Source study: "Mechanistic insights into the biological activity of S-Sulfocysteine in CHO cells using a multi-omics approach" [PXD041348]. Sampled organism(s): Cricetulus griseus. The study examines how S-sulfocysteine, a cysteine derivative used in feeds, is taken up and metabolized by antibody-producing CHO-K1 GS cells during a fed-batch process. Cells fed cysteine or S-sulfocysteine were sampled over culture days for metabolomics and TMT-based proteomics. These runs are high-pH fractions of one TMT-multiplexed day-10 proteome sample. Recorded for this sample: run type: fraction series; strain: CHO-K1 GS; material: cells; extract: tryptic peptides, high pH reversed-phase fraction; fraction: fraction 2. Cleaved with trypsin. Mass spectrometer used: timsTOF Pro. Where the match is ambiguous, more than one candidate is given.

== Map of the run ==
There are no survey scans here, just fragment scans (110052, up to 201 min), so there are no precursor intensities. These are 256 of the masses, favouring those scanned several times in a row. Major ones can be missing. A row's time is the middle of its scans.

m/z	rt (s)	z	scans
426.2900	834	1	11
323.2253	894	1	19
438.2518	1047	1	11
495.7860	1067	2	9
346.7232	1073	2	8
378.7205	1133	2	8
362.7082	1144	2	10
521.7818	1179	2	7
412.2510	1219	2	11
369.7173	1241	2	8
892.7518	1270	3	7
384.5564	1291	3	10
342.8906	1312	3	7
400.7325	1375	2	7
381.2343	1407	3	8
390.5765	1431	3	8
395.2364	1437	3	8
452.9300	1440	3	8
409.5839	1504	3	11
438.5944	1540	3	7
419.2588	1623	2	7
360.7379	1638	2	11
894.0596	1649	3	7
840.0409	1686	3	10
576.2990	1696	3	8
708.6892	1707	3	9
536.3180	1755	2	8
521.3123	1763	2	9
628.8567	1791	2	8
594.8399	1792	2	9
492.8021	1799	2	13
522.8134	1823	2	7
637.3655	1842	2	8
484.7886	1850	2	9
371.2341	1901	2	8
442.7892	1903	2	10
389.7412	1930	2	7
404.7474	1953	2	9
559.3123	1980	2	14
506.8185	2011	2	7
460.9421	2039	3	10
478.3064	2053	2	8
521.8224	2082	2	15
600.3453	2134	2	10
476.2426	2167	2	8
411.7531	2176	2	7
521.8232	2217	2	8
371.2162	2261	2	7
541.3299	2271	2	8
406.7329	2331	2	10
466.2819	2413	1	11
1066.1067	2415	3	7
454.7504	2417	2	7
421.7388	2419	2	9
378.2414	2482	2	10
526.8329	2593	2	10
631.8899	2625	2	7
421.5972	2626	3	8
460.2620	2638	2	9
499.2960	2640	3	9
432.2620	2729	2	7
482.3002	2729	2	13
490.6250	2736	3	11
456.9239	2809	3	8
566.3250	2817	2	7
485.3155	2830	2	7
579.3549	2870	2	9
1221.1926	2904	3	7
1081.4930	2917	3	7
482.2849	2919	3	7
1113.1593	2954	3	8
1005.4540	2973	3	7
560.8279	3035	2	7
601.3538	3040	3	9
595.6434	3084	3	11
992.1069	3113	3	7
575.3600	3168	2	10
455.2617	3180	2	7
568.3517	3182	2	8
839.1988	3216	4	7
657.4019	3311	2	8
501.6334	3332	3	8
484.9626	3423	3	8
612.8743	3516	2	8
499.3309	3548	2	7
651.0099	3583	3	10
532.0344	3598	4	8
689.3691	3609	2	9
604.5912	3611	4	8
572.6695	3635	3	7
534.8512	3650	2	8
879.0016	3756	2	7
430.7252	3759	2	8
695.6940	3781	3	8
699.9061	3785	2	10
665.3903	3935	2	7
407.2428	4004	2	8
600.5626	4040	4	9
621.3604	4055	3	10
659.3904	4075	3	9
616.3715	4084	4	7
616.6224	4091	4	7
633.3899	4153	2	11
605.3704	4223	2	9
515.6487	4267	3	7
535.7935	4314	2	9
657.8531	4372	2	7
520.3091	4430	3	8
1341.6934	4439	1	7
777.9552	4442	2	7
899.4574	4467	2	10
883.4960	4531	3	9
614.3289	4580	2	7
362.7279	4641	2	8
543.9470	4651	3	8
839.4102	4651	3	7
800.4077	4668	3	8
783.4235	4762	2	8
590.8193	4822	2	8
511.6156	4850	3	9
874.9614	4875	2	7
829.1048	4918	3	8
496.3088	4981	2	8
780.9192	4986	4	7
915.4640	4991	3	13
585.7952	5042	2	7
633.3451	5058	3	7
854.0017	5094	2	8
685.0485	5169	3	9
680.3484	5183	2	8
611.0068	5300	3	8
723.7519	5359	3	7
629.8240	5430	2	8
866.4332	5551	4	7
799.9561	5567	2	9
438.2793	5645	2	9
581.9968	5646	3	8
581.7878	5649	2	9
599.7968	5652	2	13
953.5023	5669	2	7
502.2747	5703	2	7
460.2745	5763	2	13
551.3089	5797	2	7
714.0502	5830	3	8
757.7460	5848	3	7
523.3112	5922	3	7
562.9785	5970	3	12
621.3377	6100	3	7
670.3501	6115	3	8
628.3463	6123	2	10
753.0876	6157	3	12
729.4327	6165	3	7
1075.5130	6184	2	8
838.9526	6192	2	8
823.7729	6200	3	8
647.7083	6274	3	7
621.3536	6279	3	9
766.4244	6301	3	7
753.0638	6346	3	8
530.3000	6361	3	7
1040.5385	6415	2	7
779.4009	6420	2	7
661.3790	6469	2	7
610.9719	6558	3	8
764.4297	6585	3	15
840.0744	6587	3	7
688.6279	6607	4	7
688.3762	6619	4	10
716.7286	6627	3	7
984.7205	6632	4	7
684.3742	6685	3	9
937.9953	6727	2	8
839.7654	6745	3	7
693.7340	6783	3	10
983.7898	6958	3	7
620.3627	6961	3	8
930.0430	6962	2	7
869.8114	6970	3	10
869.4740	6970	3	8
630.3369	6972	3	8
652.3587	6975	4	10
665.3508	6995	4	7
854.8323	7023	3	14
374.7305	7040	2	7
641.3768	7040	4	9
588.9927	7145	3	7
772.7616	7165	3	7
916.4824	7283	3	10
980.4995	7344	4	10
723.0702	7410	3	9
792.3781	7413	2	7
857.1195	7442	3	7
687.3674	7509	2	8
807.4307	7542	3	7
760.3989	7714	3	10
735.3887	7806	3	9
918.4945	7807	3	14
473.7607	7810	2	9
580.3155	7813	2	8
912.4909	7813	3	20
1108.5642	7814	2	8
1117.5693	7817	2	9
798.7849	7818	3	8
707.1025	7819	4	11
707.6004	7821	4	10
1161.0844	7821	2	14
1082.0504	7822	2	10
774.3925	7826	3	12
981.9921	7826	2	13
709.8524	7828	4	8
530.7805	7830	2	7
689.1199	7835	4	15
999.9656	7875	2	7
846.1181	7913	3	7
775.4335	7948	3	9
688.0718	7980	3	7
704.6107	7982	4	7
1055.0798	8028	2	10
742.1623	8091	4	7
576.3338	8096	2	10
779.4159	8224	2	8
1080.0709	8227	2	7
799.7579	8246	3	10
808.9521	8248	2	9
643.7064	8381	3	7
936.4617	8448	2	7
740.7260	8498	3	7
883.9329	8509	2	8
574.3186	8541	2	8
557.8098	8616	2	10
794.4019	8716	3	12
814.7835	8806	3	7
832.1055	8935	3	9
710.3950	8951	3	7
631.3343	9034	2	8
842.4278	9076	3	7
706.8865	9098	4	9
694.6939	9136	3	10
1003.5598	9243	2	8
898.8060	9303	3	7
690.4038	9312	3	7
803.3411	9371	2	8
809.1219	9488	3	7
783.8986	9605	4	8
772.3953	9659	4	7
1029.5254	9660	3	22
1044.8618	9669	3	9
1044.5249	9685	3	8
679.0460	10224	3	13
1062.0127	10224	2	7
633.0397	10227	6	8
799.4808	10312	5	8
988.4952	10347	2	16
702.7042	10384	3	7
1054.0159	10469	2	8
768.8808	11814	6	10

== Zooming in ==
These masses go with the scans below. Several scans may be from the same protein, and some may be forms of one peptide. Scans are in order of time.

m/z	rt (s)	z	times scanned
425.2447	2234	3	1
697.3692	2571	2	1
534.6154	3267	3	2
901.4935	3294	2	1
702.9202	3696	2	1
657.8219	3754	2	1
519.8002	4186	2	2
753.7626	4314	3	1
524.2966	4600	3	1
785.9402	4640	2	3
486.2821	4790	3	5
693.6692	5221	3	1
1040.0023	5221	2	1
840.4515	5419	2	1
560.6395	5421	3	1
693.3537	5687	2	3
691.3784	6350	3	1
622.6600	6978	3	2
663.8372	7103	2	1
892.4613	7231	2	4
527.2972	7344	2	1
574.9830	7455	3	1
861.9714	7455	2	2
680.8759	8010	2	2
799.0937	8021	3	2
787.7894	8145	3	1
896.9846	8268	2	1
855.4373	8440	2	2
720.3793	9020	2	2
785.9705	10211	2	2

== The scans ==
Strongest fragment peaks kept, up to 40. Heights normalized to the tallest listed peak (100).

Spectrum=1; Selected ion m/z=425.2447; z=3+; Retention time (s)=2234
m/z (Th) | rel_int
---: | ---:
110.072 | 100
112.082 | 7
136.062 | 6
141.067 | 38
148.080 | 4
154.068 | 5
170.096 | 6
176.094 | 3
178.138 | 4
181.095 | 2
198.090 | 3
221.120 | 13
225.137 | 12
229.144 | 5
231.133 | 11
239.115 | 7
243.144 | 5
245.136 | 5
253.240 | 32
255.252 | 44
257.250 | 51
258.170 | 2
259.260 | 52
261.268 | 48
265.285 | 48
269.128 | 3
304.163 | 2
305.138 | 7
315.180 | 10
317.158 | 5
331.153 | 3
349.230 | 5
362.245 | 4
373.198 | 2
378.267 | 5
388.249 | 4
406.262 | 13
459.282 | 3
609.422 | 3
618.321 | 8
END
Annotation: 110.072: imm(H) | 406.262: b1 | 618.321: y6 | 378.267: a1 | 304.163: y2
Hits:
#1 [TMTpro]-THLGTGVER (confidence 90%)
Protein: Focal adhesion kinase 1 (Ptk2, A0A9J7K5K0)

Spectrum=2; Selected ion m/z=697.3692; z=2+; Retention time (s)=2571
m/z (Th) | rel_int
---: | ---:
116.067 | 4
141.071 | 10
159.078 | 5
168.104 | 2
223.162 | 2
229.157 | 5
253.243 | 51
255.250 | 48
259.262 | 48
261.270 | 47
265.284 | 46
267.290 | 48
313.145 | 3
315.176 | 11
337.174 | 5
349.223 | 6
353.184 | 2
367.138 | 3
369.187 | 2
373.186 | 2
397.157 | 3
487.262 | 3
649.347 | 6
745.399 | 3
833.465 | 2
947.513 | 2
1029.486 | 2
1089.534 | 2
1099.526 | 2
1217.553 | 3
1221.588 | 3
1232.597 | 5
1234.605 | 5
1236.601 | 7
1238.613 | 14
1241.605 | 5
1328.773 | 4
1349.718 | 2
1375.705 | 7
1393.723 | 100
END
Annotation: 649.347: b3 | 745.399: y7 | 833.465: b5 | 947.513: b6
Hits:
#1 [TMTpro]-TNEIANANSR (confidence 45%)
Protein: Ribosomal protein L19 (Rpl19, A0A8C2LN94), if the peptide is right

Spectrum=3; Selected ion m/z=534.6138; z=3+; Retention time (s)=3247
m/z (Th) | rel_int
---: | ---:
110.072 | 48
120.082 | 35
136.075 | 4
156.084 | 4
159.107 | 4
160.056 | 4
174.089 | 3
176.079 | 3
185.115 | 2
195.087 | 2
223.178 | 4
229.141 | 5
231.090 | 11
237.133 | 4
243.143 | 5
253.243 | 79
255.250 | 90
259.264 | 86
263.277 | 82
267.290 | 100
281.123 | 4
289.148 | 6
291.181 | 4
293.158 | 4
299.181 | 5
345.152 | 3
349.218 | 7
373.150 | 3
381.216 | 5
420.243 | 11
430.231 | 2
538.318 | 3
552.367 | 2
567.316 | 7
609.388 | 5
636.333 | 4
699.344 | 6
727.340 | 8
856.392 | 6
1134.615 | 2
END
Annotation: 110.072: imm(H) | 120.082: imm(F) | 420.243: b1 | 727.340: b3 | 567.316: b2 | 856.392: b4 | 699.344: a3 | 609.388: y3 | 552.367: y2
Hits:
#1 [TMTpro]-DFC[Carbamidomethyl]EHGTK[TMTpro] (confidence 99%)
Protein: E3 ubiquitin-protein ligase (H671_5g15090, G3H4J1)

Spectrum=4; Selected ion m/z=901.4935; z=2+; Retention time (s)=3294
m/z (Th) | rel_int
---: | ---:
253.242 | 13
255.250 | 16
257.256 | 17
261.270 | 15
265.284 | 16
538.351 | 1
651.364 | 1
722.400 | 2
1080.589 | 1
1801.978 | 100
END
Annotation: 1801.978: precursor | 722.400: b5 | 538.351: y2 | 1080.589: y8 | 651.364: b4
Hits:
#1 [TMTpro]-STTGAPSTAADSK[TMTpro] (confidence 90%)
Protein: E3 ubiquitin-protein ligase (H671_5g15090, G3H4J1)

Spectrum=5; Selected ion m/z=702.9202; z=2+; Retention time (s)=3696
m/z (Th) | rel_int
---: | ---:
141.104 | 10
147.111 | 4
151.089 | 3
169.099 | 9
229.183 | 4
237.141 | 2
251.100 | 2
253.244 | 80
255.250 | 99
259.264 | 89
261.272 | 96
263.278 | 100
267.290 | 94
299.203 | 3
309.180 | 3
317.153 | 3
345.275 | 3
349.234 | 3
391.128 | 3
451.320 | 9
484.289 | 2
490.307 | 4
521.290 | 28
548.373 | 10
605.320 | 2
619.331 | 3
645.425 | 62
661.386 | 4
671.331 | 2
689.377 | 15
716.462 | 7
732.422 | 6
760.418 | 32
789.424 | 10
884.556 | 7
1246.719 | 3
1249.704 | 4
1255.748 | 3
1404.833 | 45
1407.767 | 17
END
Annotation: 645.425: y3 | 1404.833: precursor | 760.418: b5 | 521.290: b2 | 689.377: b4 | 548.373: y2 | 451.320: y1 | 884.556: y6 | 716.462: y4 | 732.422: a5 | 661.386: a4
Hits:
#1 [TMTpro]-TDPAAPPK[TMTpro] (confidence 99%)
Protein: Focal adhesion kinase 1 (Ptk2, A0A9J7K5K0)

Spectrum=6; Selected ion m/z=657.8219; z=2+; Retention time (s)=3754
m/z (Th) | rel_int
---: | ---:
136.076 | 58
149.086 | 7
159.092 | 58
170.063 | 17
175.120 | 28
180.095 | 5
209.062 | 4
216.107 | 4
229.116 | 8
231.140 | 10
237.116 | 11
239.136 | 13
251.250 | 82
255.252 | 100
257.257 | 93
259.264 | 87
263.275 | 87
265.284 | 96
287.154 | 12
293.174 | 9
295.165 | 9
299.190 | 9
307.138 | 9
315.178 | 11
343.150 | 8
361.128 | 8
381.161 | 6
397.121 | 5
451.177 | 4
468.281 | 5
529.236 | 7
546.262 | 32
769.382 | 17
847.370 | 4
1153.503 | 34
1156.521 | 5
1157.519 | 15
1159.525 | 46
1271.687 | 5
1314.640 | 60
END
Annotation: 1314.640: precursor | 159.092: imm(W) | 136.076: imm(Y) | 546.262: y4 | 175.120: y1 | 769.382: b3 | 529.236: y4-NH3 | 468.281: b1 | 847.370: y6
Hits:
#1 [TMTpro]-YWDQNER (confidence 90%)
Protein: Amino acid transporter heavy chain SLC3A2 (A0A8C2QQ95)

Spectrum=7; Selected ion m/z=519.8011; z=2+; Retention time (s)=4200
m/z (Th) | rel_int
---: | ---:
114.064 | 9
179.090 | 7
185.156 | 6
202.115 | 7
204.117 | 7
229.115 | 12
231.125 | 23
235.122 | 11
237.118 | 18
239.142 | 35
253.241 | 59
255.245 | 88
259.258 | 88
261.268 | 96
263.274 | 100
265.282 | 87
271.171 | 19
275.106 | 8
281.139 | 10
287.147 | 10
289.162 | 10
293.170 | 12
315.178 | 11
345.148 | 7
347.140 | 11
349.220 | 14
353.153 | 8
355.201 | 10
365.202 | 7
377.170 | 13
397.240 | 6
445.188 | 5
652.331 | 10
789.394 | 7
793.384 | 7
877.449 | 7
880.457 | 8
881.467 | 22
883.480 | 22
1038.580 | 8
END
Annotation: 355.201: b4 | 652.331: b7
Hits:
#1 [Acetyl]-ALAGAPEVIR (confidence 60%)
Protein: Peroxisome biogenesis factor 10 (Pex10, G3I1X6), if the peptide is right

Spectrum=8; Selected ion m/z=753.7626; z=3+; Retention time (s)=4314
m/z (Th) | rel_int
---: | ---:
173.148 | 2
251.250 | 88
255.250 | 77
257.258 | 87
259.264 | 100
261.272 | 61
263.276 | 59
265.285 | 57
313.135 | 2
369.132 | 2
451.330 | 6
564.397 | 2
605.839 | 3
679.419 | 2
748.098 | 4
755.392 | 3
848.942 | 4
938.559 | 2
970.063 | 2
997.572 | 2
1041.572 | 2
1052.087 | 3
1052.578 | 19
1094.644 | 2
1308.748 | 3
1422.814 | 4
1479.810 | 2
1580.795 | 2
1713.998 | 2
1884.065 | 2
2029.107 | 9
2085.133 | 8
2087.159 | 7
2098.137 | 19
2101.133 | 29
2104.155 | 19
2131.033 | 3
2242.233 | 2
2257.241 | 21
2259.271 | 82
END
Annotation: 2259.271: precursor | 748.098: precursor-NH3+++ | 1308.748: b6 | 564.397: y2 | 1479.810: b8 | 1094.644: b4 | 679.419: y3
Hits:
#1 [TMTpro]-NQK[TMTpro]DDVNGTDLK[TMTpro] (confidence 90%)
Protein: Amino acid transporter heavy chain SLC3A2 (A0A8C2QQ95)

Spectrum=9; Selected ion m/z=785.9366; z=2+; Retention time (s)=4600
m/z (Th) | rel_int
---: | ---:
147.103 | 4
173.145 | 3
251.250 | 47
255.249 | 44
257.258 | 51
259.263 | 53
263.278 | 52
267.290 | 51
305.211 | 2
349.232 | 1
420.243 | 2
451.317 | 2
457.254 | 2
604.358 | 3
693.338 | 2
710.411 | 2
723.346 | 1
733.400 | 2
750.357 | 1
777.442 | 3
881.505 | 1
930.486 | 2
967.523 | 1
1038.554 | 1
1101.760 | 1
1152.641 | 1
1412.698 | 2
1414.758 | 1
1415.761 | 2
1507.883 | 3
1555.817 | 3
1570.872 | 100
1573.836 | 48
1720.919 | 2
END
Annotation: 1570.872: precursor | 604.358: b3 | 420.243: b1 | 451.317: y1 | 305.211: intact tag | 733.400: b4 | 710.411: y3 | 1038.554: y6 | 967.523: y5
Hits:
#1 [TMTpro]-DLAEQC[Carbamidomethyl]VK[TMTpro] (confidence 90%)
Protein: E3 ubiquitin-protein ligase (H671_5g15090, G3H4J1)

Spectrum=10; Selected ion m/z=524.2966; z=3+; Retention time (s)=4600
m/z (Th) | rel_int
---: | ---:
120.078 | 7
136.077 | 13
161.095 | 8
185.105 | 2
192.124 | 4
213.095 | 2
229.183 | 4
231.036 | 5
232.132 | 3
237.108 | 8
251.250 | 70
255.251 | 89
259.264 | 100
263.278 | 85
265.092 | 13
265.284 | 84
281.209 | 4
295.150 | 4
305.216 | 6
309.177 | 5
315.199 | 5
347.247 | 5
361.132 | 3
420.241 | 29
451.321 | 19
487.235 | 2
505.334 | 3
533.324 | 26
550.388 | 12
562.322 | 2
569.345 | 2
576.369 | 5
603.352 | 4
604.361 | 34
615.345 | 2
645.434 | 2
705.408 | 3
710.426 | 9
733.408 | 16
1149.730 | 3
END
Same neutral mass as scan 9, in a different charge state and at about the same time. Shared peaks include that scan's b1, b3, b4, y1 and y3.
Annotation: 604.361: b3 | 420.241: b1 | 533.324: b2 | 451.321: y1 | 733.408: b4 | 550.388: y2 | 710.426: y3 | 305.216: intact tag | 576.369: a3 | 505.334: a2 | 705.408: a4
Hits:
#1 [TMTpro]-DLAEQC[Carbamidomethyl]VK[TMTpro] (confidence 99%)
Protein: E3 ubiquitin-protein ligase (H671_5g15090, G3H4J1)

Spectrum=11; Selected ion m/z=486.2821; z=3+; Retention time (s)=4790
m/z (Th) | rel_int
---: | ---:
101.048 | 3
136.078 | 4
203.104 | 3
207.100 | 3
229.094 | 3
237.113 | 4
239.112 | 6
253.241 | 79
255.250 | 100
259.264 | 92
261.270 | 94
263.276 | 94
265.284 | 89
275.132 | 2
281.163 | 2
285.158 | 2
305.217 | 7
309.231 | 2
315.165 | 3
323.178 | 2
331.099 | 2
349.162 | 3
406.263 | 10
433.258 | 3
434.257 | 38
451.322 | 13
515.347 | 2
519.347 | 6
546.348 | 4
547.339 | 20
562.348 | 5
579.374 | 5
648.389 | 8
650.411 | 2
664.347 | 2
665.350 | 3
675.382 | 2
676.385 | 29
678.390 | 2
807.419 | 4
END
Annotation: 434.257: b1 | 676.385: b3 | 547.339: b2 | 451.322: y1 | 406.263: a1 | 648.389: a3 | 519.347: a2 | 579.374: y2 | 562.348: y2-NH3 | 807.419: b4 | 650.411: y3
Hits:
#1 [TMTpro]-EIEMAQK[TMTpro] (confidence 99%)
Protein: Focal adhesion kinase 1 (Ptk2, A0A9J7K5K0)

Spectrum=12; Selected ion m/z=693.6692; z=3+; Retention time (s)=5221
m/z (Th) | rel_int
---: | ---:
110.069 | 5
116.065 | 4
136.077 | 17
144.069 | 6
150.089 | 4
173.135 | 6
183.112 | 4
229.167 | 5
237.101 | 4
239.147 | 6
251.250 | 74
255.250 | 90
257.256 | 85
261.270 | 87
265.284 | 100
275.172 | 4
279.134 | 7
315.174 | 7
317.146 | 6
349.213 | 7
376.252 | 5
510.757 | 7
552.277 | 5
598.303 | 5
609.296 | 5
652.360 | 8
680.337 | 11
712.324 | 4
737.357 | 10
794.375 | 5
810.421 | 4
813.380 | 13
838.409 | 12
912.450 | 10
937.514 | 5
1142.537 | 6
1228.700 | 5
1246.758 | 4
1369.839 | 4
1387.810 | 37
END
Annotation: 136.077: imm(Y) | 813.380: y7 | 838.409: b6 | 680.337: b4 | 737.357: b5 | 912.450: y8 | 315.174: y3-H2O | 1142.537: y10 | 552.277: b2 | 609.296: b3 | 712.324: y6
Hits:
#1 [TMTpro]-SC[Carbamidomethyl]GAGTVTEVTDYTTGR (confidence 90%)
Protein: long-chain-fatty-acid--CoA ligase (LOC100772169, A0A8C2M8S7)

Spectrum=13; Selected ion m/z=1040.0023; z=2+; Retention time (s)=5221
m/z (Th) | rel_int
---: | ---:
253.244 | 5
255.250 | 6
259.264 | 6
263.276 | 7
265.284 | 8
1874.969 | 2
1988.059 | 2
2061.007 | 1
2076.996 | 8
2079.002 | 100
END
Annotation: 2079.002: precursor
Hits:
#1 [TMTpro]-SC[Carbamidomethyl]GAGTVTEVTDYTTGR (confidence 60%)
Protein: long-chain-fatty-acid--CoA ligase (LOC100772169, A0A8C2M8S7), if the peptide is right

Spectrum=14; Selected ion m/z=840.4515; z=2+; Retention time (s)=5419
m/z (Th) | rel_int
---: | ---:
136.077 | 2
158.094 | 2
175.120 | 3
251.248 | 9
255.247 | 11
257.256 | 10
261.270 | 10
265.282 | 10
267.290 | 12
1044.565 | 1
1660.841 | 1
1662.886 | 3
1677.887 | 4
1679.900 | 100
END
Annotation: 1679.900: precursor | 175.120: y1 | 136.077: imm(Y) | 158.094: y1-NH3 | 1044.565: b8
Hits:
#1 [TMTpro]-TGPGEQGLLNAYR (confidence 60%)
Protein: FERM domain-containing protein 8 (LOC100768591, A0A9J7JLL3), if the peptide is right

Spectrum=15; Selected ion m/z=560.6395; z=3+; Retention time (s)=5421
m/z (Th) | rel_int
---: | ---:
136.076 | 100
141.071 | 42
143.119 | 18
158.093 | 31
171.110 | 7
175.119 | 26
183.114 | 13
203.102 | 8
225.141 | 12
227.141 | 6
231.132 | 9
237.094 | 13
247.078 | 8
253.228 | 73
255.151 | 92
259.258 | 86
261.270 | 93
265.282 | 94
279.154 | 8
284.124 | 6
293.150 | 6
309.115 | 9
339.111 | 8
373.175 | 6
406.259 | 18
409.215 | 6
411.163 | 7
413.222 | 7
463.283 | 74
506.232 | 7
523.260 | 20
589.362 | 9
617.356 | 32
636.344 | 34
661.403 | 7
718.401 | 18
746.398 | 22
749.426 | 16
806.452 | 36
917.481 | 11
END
Annotation: 136.076: imm(Y) | 463.283: b2 | 806.452: y7 | 636.344: y5 | 617.356: b4 | 158.093: y1-NH3 | 175.119: y1 | 746.398: b5 | 523.260: y4 | 718.401: a5 | 406.259: b1 | 749.426: y6 | 917.481: y8-NH3 | 589.362: a4 | 506.232: y4-NH3 | 409.215: y3 | 284.124: int. PGE
Hits:
#1 [TMTpro]-TGPGEQGLLNAYR (confidence 99%)
Protein: FERM domain-containing protein 8 (LOC100768591, A0A9J7JLL3)

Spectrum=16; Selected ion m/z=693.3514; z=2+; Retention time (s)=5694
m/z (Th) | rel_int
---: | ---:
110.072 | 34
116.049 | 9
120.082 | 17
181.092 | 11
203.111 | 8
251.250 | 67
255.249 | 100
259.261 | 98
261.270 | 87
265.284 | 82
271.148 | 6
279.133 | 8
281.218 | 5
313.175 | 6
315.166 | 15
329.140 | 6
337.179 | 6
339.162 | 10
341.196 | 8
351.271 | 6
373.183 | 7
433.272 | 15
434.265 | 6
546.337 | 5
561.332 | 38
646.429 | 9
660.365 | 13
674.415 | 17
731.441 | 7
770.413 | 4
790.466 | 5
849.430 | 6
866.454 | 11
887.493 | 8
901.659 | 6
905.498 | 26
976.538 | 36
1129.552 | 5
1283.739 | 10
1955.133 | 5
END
Annotation: -
Hits: not identified

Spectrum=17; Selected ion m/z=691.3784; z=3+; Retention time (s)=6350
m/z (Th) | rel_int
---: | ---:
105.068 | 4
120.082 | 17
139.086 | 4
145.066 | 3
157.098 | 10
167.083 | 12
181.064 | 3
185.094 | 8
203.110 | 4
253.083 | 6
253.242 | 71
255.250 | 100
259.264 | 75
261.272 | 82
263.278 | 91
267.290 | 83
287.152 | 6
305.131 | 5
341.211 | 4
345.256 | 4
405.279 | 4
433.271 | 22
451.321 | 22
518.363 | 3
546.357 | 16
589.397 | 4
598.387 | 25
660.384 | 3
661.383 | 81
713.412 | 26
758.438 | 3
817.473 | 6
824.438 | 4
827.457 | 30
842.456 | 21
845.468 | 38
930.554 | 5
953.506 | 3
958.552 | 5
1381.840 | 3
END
Annotation: 661.383: b3 | 845.468: b5 | 827.457: b5-H2O | 713.412: y3 | 598.387: y2 | 433.271: b1 | 451.321: y1 | 842.456: y4 | 120.082: imm(F) | 546.357: b2 | 817.473: a5 | 930.554: a6 | 958.552: b6 | 405.279: a1 | 758.438: b4 | 518.363: a2
Hits:
#1 [TMTpro]-QIDPSLGSQEDFK[TMTpro] (confidence 99%)
Protein: Amino acid transporter heavy chain SLC3A2 (A0A8C2QQ95)

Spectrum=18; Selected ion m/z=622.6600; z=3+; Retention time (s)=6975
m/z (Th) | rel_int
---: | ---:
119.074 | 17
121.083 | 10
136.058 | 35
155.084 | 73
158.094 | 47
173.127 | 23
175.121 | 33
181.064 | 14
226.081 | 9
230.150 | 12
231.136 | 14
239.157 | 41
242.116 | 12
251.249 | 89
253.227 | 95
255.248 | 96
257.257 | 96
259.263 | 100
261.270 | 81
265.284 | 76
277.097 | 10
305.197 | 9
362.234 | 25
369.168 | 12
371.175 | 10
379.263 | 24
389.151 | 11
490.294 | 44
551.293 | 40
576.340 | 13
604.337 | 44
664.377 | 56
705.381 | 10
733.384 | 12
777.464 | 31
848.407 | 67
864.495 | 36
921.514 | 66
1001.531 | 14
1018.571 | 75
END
Annotation: 1018.571: y9 | 848.407: b5 | 921.514: y8 | 664.377: y5 | 158.094: y1-NH3 | 604.337: b3 | 490.294: b2 | 551.293: y4 | 864.495: y7 | 175.121: y1 | 777.464: y6 | 362.234: b1 | 576.340: a3 | 733.384: b4 | 705.381: a4
Hits:
#1 [TMTpro]-GQNEDPGSLLTQFR (confidence 99%)
Protein: Amino acid transporter heavy chain SLC3A2 (A0A8C2QQ95)

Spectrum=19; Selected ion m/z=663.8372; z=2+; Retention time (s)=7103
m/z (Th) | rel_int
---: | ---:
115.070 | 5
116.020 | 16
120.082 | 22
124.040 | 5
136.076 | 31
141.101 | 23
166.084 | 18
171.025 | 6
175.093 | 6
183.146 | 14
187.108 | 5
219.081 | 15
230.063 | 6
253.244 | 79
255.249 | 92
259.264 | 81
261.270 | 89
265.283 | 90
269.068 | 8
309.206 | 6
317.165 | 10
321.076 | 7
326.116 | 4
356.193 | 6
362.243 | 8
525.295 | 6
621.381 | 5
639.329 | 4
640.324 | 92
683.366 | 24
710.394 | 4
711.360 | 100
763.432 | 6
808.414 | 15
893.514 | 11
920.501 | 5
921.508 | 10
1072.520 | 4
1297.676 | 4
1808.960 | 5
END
Annotation: 711.360: b4 | 640.324: b3 | 136.076: imm(Y) | 683.366: a4 | 808.414: b5 | 921.508: b6 | 362.243: b1 | 525.295: b2
Hits:
#1 [TMTpro]-GYDAPLC[Carbamidomethyl]NL (confidence 95%)
Protein: long-chain-fatty-acid--CoA ligase (LOC100772169, A0A8C2M8S7)

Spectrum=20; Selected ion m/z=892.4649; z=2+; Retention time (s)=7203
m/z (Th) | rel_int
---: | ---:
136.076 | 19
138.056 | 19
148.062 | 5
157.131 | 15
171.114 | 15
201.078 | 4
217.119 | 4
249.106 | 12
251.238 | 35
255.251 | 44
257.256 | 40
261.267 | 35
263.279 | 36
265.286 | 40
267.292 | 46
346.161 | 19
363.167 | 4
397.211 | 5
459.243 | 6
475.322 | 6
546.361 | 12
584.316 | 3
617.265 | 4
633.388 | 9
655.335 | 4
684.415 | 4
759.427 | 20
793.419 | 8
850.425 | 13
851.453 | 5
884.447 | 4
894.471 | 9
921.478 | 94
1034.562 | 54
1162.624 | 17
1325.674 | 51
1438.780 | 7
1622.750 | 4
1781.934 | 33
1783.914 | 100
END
Annotation: 1783.914: precursor | 921.478: b7 | 1034.562: b8 | 1325.674: b10 | 136.076: imm(Y) | 346.161: y3 | 1162.624: b9 | 850.425: b6 | 249.106: y2 | 546.361: b3 | 633.388: b4 | 793.419: b5 | 1438.780: b11 | 475.322: b2 | 459.243: y4 | 148.062: y1
Hits:
#1 [TMTpro]-VAASC[Carbamidomethyl]GAIQYIPTE (confidence 99%)
Protein: Eukaryotic translation initiation factor 3 subunit M (Eif3m, G3GZB1)

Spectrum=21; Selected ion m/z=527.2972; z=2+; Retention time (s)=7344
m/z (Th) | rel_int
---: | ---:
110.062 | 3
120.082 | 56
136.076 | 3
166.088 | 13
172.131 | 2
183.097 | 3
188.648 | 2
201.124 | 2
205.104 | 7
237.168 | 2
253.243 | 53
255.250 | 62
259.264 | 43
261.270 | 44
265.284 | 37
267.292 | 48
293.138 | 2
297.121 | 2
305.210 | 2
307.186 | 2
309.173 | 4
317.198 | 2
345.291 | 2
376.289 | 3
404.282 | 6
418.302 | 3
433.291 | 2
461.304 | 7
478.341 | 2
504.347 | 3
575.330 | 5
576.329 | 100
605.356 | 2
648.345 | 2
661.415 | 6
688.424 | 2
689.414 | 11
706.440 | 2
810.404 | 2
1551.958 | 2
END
Annotation: 576.329: b3 | 120.082: imm(F) | 166.088: y1 | 689.414: b4 | 461.304: b2 | 404.282: b1 | 661.415: a4 | 376.289: a1
Hits:
#1 [TMTpro]-VGDLQAF (confidence 90%)
Protein: Amino acid transporter heavy chain SLC3A2 (A0A8C2QQ95)

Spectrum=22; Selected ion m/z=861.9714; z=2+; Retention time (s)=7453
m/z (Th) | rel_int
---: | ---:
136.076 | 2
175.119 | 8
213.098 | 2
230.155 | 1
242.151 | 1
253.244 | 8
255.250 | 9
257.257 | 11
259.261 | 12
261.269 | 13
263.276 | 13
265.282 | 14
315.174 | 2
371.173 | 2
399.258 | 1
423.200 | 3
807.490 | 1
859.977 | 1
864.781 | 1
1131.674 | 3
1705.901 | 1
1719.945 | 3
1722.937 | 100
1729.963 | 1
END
Annotation: 1722.937: precursor | 175.119: y1 | 136.076: imm(Y)
Hits:
#1 [TMTpro]-DAGIANILTYPDR (confidence 60%)
Protein: Sodium/potassium-transporting ATPase subunit beta (I79_000753, G3GSY1), if the peptide is right

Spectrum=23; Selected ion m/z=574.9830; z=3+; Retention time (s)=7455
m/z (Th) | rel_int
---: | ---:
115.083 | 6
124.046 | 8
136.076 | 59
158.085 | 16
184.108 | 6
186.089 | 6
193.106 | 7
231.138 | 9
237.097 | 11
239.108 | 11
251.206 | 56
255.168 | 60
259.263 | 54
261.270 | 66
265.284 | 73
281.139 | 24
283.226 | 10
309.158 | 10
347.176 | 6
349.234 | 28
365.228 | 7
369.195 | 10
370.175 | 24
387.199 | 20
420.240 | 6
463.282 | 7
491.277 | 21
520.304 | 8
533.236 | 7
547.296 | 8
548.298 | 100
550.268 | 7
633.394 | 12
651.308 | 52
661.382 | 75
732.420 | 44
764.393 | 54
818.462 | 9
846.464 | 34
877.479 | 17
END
Annotation: 548.298: b3 | 661.382: b4 | 136.076: imm(Y) | 764.393: y6 | 651.308: y5 | 732.420: b5 | 846.464: b6 | 370.175: y3-NH3 | 491.277: b2 | 387.199: y3 | 877.479: y7 | 818.462: a6 | 520.304: a3 | 533.236: y4-NH3 | 463.282: a2 | 420.240: b1 | 186.089: int. AN
Hits:
#1 [TMTpro]-DAGIANILTYPDR (confidence 99%)
Protein: Sodium/potassium-transporting ATPase subunit beta (I79_000753, G3GSY1)

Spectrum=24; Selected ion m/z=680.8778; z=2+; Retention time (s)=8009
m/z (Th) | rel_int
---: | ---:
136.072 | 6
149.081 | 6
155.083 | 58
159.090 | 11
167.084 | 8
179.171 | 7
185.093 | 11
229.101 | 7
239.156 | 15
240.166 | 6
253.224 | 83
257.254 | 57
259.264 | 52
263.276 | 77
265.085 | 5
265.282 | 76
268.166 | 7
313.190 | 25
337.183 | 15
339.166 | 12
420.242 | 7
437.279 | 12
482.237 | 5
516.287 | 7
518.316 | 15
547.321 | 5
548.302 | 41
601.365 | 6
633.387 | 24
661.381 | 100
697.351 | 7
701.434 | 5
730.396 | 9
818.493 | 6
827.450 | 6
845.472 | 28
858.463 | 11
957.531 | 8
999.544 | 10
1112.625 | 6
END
Annotation: 661.381: b3 | 548.302: b2 | 845.472: b5 | 633.387: a3 | 339.166: int. PSPG | 999.544: b7 | 516.287: y5 | 420.242: b1 | 268.166: int. PGL | 1112.625: b8 | 827.450: b5-H2O
Hits:
#1 [TMTpro]-DQIPSPGLMV (confidence 99%)
Protein: Sodium/potassium-transporting ATPase subunit beta (I79_000753, G3GSY1)

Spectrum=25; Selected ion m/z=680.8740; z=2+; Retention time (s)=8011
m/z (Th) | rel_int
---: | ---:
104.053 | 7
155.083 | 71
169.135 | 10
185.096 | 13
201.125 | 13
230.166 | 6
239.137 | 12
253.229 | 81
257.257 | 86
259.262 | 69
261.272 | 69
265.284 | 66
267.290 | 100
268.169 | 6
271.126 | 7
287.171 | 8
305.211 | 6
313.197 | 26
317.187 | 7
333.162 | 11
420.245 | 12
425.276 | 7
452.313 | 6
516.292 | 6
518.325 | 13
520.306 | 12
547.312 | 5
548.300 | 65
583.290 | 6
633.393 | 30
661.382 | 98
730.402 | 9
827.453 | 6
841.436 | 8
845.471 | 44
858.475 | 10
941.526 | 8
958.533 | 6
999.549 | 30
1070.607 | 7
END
Same precursor as scan 24 and at about the same time. The peaks in common include scan 24's b1, b2, b3, b5, b7 and y5.
Annotation: 661.382: b3 | 548.300: b2 | 845.471: b5 | 999.549: b7 | 633.393: a3 | 420.245: b1 | 520.306: a2 | 941.526: y9 | 104.053: imm(M) | 827.453: b5-H2O | 516.292: y5 | 268.169: int. PGL | 583.290: int. PSPGLM
Hits:
#1 [TMTpro]-DQIPSPGLMV (confidence 98%)
Protein: Sodium/potassium-transporting ATPase subunit beta (I79_000753, G3GSY1)

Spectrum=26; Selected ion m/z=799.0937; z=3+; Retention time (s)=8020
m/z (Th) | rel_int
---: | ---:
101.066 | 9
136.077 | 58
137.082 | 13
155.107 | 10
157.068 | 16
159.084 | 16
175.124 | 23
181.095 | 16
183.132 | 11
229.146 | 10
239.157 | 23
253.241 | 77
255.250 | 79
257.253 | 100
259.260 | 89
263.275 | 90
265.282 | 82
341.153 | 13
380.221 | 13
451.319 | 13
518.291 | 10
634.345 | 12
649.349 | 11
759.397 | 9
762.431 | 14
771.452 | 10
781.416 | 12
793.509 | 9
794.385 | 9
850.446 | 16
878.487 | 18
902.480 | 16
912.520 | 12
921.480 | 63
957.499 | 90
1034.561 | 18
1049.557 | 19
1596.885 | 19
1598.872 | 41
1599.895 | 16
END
Against scan 20, the neutral mass is about 611.34 Da heavier. Recurring here: that scan's b7 and b8. Moved by the same mass: that scan's y1 to 759.397 (y6 here), y3 to 957.499 (y8 here).
Annotation: 957.499: y8 | 921.480: b7 | 136.077: imm(Y) | 1034.561: b8 | 850.446: b6 | 137.082: imm(Y) M+1 | 759.397: y6
Hits:
#1 [TMTpro]-VAASC[Carbamidomethyl]GAIQYIPTELDQVR (confidence 90%)
Protein: Eukaryotic translation initiation factor 3 subunit M (Eif3m, G3GZB1)

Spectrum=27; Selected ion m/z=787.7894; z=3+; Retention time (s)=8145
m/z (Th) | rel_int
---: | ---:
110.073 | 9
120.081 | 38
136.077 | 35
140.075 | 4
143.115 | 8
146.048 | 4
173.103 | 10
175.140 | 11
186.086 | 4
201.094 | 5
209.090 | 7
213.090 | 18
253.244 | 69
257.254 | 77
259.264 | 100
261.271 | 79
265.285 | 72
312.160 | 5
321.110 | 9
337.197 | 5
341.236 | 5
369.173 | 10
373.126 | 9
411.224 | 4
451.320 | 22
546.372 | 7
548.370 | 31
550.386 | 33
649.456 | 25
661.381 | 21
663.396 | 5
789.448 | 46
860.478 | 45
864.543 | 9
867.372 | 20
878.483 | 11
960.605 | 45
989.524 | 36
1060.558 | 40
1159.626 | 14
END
Annotation: 789.448: b4 | 960.605: y6 | 860.478: b5 | 1060.558: b7 | 989.524: b6 | 550.386: y2 | 649.456: y3 | 451.320: y1 | 661.381: b3 | 1159.626: b8 | 411.224: int. PDVV
Hits:
#1 [TMTpro]-QLDQAEAVLEPDVVVK[TMTpro] (confidence 99%)
Protein: Selenoprotein S (Selenos, A0A9J7CH94)

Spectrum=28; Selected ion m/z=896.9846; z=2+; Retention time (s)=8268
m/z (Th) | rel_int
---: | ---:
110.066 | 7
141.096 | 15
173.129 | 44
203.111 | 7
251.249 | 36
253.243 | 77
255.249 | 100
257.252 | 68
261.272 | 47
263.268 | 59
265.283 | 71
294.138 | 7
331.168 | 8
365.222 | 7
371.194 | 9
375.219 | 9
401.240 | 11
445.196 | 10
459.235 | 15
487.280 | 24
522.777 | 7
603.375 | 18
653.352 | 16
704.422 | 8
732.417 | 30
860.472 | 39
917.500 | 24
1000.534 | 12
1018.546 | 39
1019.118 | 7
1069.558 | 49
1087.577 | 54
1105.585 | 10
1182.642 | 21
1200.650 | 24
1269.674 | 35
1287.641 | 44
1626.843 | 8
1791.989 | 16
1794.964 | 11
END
Annotation: 1087.577: b8-H2O | 860.472: b5 | 1018.546: b7 | 732.417: b4 | 917.500: b6 | 1200.650: b9-H2O | 603.375: b3 | 1000.534: b7-H2O | 401.240: int. SLSL | 1105.585: b8 | 704.422: a4
Hits:
#1 [TMTpro]-LGQEQGTSLSLENL (confidence 90%)
Protein: Amino acid transporter heavy chain SLC3A2 (A0A8C2QQ95)

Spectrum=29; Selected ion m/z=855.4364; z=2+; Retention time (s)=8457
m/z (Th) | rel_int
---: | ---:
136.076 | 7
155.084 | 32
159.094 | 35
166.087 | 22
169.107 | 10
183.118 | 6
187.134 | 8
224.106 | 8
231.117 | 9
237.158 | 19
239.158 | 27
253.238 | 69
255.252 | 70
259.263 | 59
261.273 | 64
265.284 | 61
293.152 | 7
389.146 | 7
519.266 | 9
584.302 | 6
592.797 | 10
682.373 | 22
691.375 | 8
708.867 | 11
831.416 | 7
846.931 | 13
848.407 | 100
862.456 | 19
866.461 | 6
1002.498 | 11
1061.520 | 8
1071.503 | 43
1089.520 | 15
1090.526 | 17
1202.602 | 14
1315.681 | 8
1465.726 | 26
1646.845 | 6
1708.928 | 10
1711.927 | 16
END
Annotation: 848.407: b5 | 1071.503: b8-H2O | 166.087: y1 | 862.456: y8 | 1090.526: b8 M+1 | 1089.520: b8 | 1202.602: b9 | 846.931: precursor-NH3++ | 1002.498: b7 | 1315.681: b10 | 1061.520: a8 | 691.375: y6-NH3
Hits:
#1 [TMTpro]-GQNEDPGSLLTQF (confidence 99%)
Protein: Amino acid transporter heavy chain SLC3A2 (A0A8C2QQ95)

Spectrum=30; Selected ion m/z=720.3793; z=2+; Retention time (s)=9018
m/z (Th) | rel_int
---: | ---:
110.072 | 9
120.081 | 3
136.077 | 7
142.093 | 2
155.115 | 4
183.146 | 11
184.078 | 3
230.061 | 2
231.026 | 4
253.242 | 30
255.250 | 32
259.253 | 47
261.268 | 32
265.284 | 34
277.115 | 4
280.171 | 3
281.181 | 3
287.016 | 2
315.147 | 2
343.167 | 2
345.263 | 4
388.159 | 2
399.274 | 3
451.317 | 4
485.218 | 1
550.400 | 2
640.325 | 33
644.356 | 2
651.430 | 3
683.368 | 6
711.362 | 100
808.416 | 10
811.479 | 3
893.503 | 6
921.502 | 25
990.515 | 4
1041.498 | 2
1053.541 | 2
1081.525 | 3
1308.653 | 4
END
Compared with scan 19, this peptide measures about 113.08 Da heavier. Shared peaks include that scan's b3, b4, b5 and b6.
Annotation: 711.362: b4 | 640.325: b3 | 921.502: b6 | 808.416: b5 | 136.077: imm(Y) | 893.503: a6 | 683.368: a4 | 1308.653: b9 | 1081.525: b7 | 1053.541: a7 | 485.218: int. PLC[Carbamidomethyl]N
Hits:
#1 [TMTpro]-GYDAPLC[Carbamidomethyl]NLL (confidence 99%)
Protein: long-chain-fatty-acid--CoA ligase (LOC100772169, A0A8C2M8S7)

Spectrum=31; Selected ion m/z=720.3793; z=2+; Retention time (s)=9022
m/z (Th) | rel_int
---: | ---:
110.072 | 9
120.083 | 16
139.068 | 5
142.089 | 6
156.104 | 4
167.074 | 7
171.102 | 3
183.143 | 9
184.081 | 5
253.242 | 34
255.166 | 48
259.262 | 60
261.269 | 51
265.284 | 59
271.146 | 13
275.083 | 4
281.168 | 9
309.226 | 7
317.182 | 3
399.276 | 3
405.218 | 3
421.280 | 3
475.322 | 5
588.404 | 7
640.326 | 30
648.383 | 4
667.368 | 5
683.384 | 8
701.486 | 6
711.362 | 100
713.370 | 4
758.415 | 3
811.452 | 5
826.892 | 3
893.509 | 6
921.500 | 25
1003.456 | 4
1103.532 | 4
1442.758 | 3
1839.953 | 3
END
Annotation: 711.362: b4 | 640.326: b3 | 921.500: b6 | 893.509: a6
Hits:
#1 [TMTpro]-GYDAPLC[Carbamidomethyl]NLL (confidence 35%)
Protein: long-chain-fatty-acid--CoA ligase (LOC100772169, A0A8C2M8S7), if the peptide is right

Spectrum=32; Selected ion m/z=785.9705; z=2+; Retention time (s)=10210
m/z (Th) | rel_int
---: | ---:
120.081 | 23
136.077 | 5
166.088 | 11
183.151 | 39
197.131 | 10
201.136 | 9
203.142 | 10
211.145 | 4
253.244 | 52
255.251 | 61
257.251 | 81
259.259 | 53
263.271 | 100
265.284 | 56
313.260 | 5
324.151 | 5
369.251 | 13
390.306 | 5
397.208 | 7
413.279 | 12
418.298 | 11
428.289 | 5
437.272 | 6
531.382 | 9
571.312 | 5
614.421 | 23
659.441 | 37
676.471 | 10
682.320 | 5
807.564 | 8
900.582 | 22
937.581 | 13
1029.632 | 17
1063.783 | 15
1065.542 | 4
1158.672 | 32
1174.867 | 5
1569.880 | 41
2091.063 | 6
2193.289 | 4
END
Annotation: 659.441: b3 | 1158.672: b7 | 900.582: b5 | 1029.632: b6 | 413.279: y4 | 418.298: b1 | 203.142: y2 | 531.382: b2 | 390.306: a1
Hits:
#1 [TMTpro]-ILQQIEEPLAL (confidence 99%)
Protein: E3 ubiquitin-protein ligase (H671_5g15090, G3H4J1)

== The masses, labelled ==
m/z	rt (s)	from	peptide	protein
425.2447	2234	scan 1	[TMTpro]-THLGTGVER	Ptk2
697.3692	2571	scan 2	[TMTpro]-TNEIANANSR (only a guess)	Rpl19, if the peptide is right
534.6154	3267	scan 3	[TMTpro]-DFC[Carbamidomethyl]EHGTK[TMTpro]	E3 ubiquitin-protein ligase (G3H4J1)
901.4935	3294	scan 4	[TMTpro]-STTGAPSTAADSK[TMTpro]	E3 ubiquitin-protein ligase (G3H4J1)
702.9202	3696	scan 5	[TMTpro]-TDPAAPPK[TMTpro]	Ptk2
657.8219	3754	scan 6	[TMTpro]-YWDQNER	Amino acid transporter heavy chain SLC3A2 (A0A8C2QQ95)
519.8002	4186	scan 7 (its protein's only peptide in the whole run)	[Acetyl]-ALAGAPEVIR (uncertain)	Pex10, if the peptide is right (rests on one peptide)
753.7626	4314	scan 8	[TMTpro]-NQK[TMTpro]DDVNGTDLK[TMTpro]	Amino acid transporter heavy chain SLC3A2 (A0A8C2QQ95)
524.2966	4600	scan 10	[TMTpro]-DLAEQC[Carbamidomethyl]VK[TMTpro]	E3 ubiquitin-protein ligase (G3H4J1)
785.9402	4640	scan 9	[TMTpro]-DLAEQC[Carbamidomethyl]VK[TMTpro]	E3 ubiquitin-protein ligase (G3H4J1)
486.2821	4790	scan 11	[TMTpro]-EIEMAQK[TMTpro]	Ptk2
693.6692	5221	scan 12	[TMTpro]-SC[Carbamidomethyl]GAGTVTEVTDYTTGR	long-chain-fatty-acid--CoA ligase (A0A8C2M8S7)
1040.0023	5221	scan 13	[TMTpro]-SC[Carbamidomethyl]GAGTVTEVTDYTTGR (uncertain)	long-chain-fatty-acid--CoA ligase (A0A8C2M8S7), if the peptide is right
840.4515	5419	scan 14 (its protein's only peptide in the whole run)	[TMTpro]-TGPGEQGLLNAYR (uncertain)	FERM domain-containing protein 8 (A0A9J7JLL3), if the peptide is right (rests on one peptide)
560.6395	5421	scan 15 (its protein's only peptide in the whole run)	[TMTpro]-TGPGEQGLLNAYR	FERM domain-containing protein 8 (A0A9J7JLL3) (rests on one peptide)
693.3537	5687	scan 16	unknown	-
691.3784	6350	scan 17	[TMTpro]-QIDPSLGSQEDFK[TMTpro]	Amino acid transporter heavy chain SLC3A2 (A0A8C2QQ95)
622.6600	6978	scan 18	[TMTpro]-GQNEDPGSLLTQFR	Amino acid transporter heavy chain SLC3A2 (A0A8C2QQ95)
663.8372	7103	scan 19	[TMTpro]-GYDAPLC[Carbamidomethyl]NL	long-chain-fatty-acid--CoA ligase (A0A8C2M8S7)
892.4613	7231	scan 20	[TMTpro]-VAASC[Carbamidomethyl]GAIQYIPTE	Eif3m
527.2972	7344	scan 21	[TMTpro]-VGDLQAF	Amino acid transporter heavy chain SLC3A2 (A0A8C2QQ95)
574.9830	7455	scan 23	[TMTpro]-DAGIANILTYPDR	Sodium/potassium-transporting ATPase subunit beta (G3GSY1)
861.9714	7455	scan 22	[TMTpro]-DAGIANILTYPDR (uncertain)	Sodium/potassium-transporting ATPase subunit beta (G3GSY1), if the peptide is right
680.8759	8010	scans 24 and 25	[TMTpro]-DQIPSPGLMV	Sodium/potassium-transporting ATPase subunit beta (G3GSY1)
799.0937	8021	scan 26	[TMTpro]-VAASC[Carbamidomethyl]GAIQYIPTELDQVR	Eif3m
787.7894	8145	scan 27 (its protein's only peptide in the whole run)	[TMTpro]-QLDQAEAVLEPDVVVK[TMTpro]	Selenos (rests on one peptide)
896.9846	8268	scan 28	[TMTpro]-LGQEQGTSLSLENL	Amino acid transporter heavy chain SLC3A2 (A0A8C2QQ95)
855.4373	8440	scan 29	[TMTpro]-GQNEDPGSLLTQF	Amino acid transporter heavy chain SLC3A2 (A0A8C2QQ95)
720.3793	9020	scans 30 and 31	[TMTpro]-GYDAPLC[Carbamidomethyl]NLL	long-chain-fatty-acid--CoA ligase (A0A8C2M8S7)
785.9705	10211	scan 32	[TMTpro]-ILQQIEEPLAL	E3 ubiquitin-protein ligase (G3H4J1)

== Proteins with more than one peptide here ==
- Scans 1, 5 and 11: 3 peptides of Focal adhesion kinase 1 (Ptk2, A0A9J7K5K0). These scans cover residues 64-72, 911-918 and 1029-1035 of its 1099 residues.
- Scans 3, 4, 9, 10 and 32: 4 peptides of E3 ubiquitin-protein ligase (H671_5g15090, G3H4J1). These scans cover residues 118-125, 259-271, 1953-1960 and 2045-2055 of its 2610 residues.
- Scans 6, 8, 17, 18, 21, 28 and 29: 7 peptides of Amino acid transporter heavy chain SLC3A2 (A0A8C2QQ95). These scans cover residues 161-167, 201-225, 446-459, 495-501 and 543-556 of its 572 residues.
- Scans 12, 19 and 30: 3 peptides of long-chain-fatty-acid--CoA ligase (LOC100772169, A0A8C2M8S7). These scans cover residues 414-423 and 471-487 of its 711 residues. Scans 13 and 31 may belong here too.
- Scans 20 and 26: 2 peptides of Eukaryotic translation initiation factor 3 subunit M (Eif3m, G3GZB1). These scans cover residues 130-148 of its 374 residues.
- Scans 23, 24 and 25: 2 peptides of Sodium/potassium-transporting ATPase subunit beta (I79_000753, G3GSY1). These scans cover residues 77-86 and 198-210 of its 282 residues. Scan 22 may belong here too.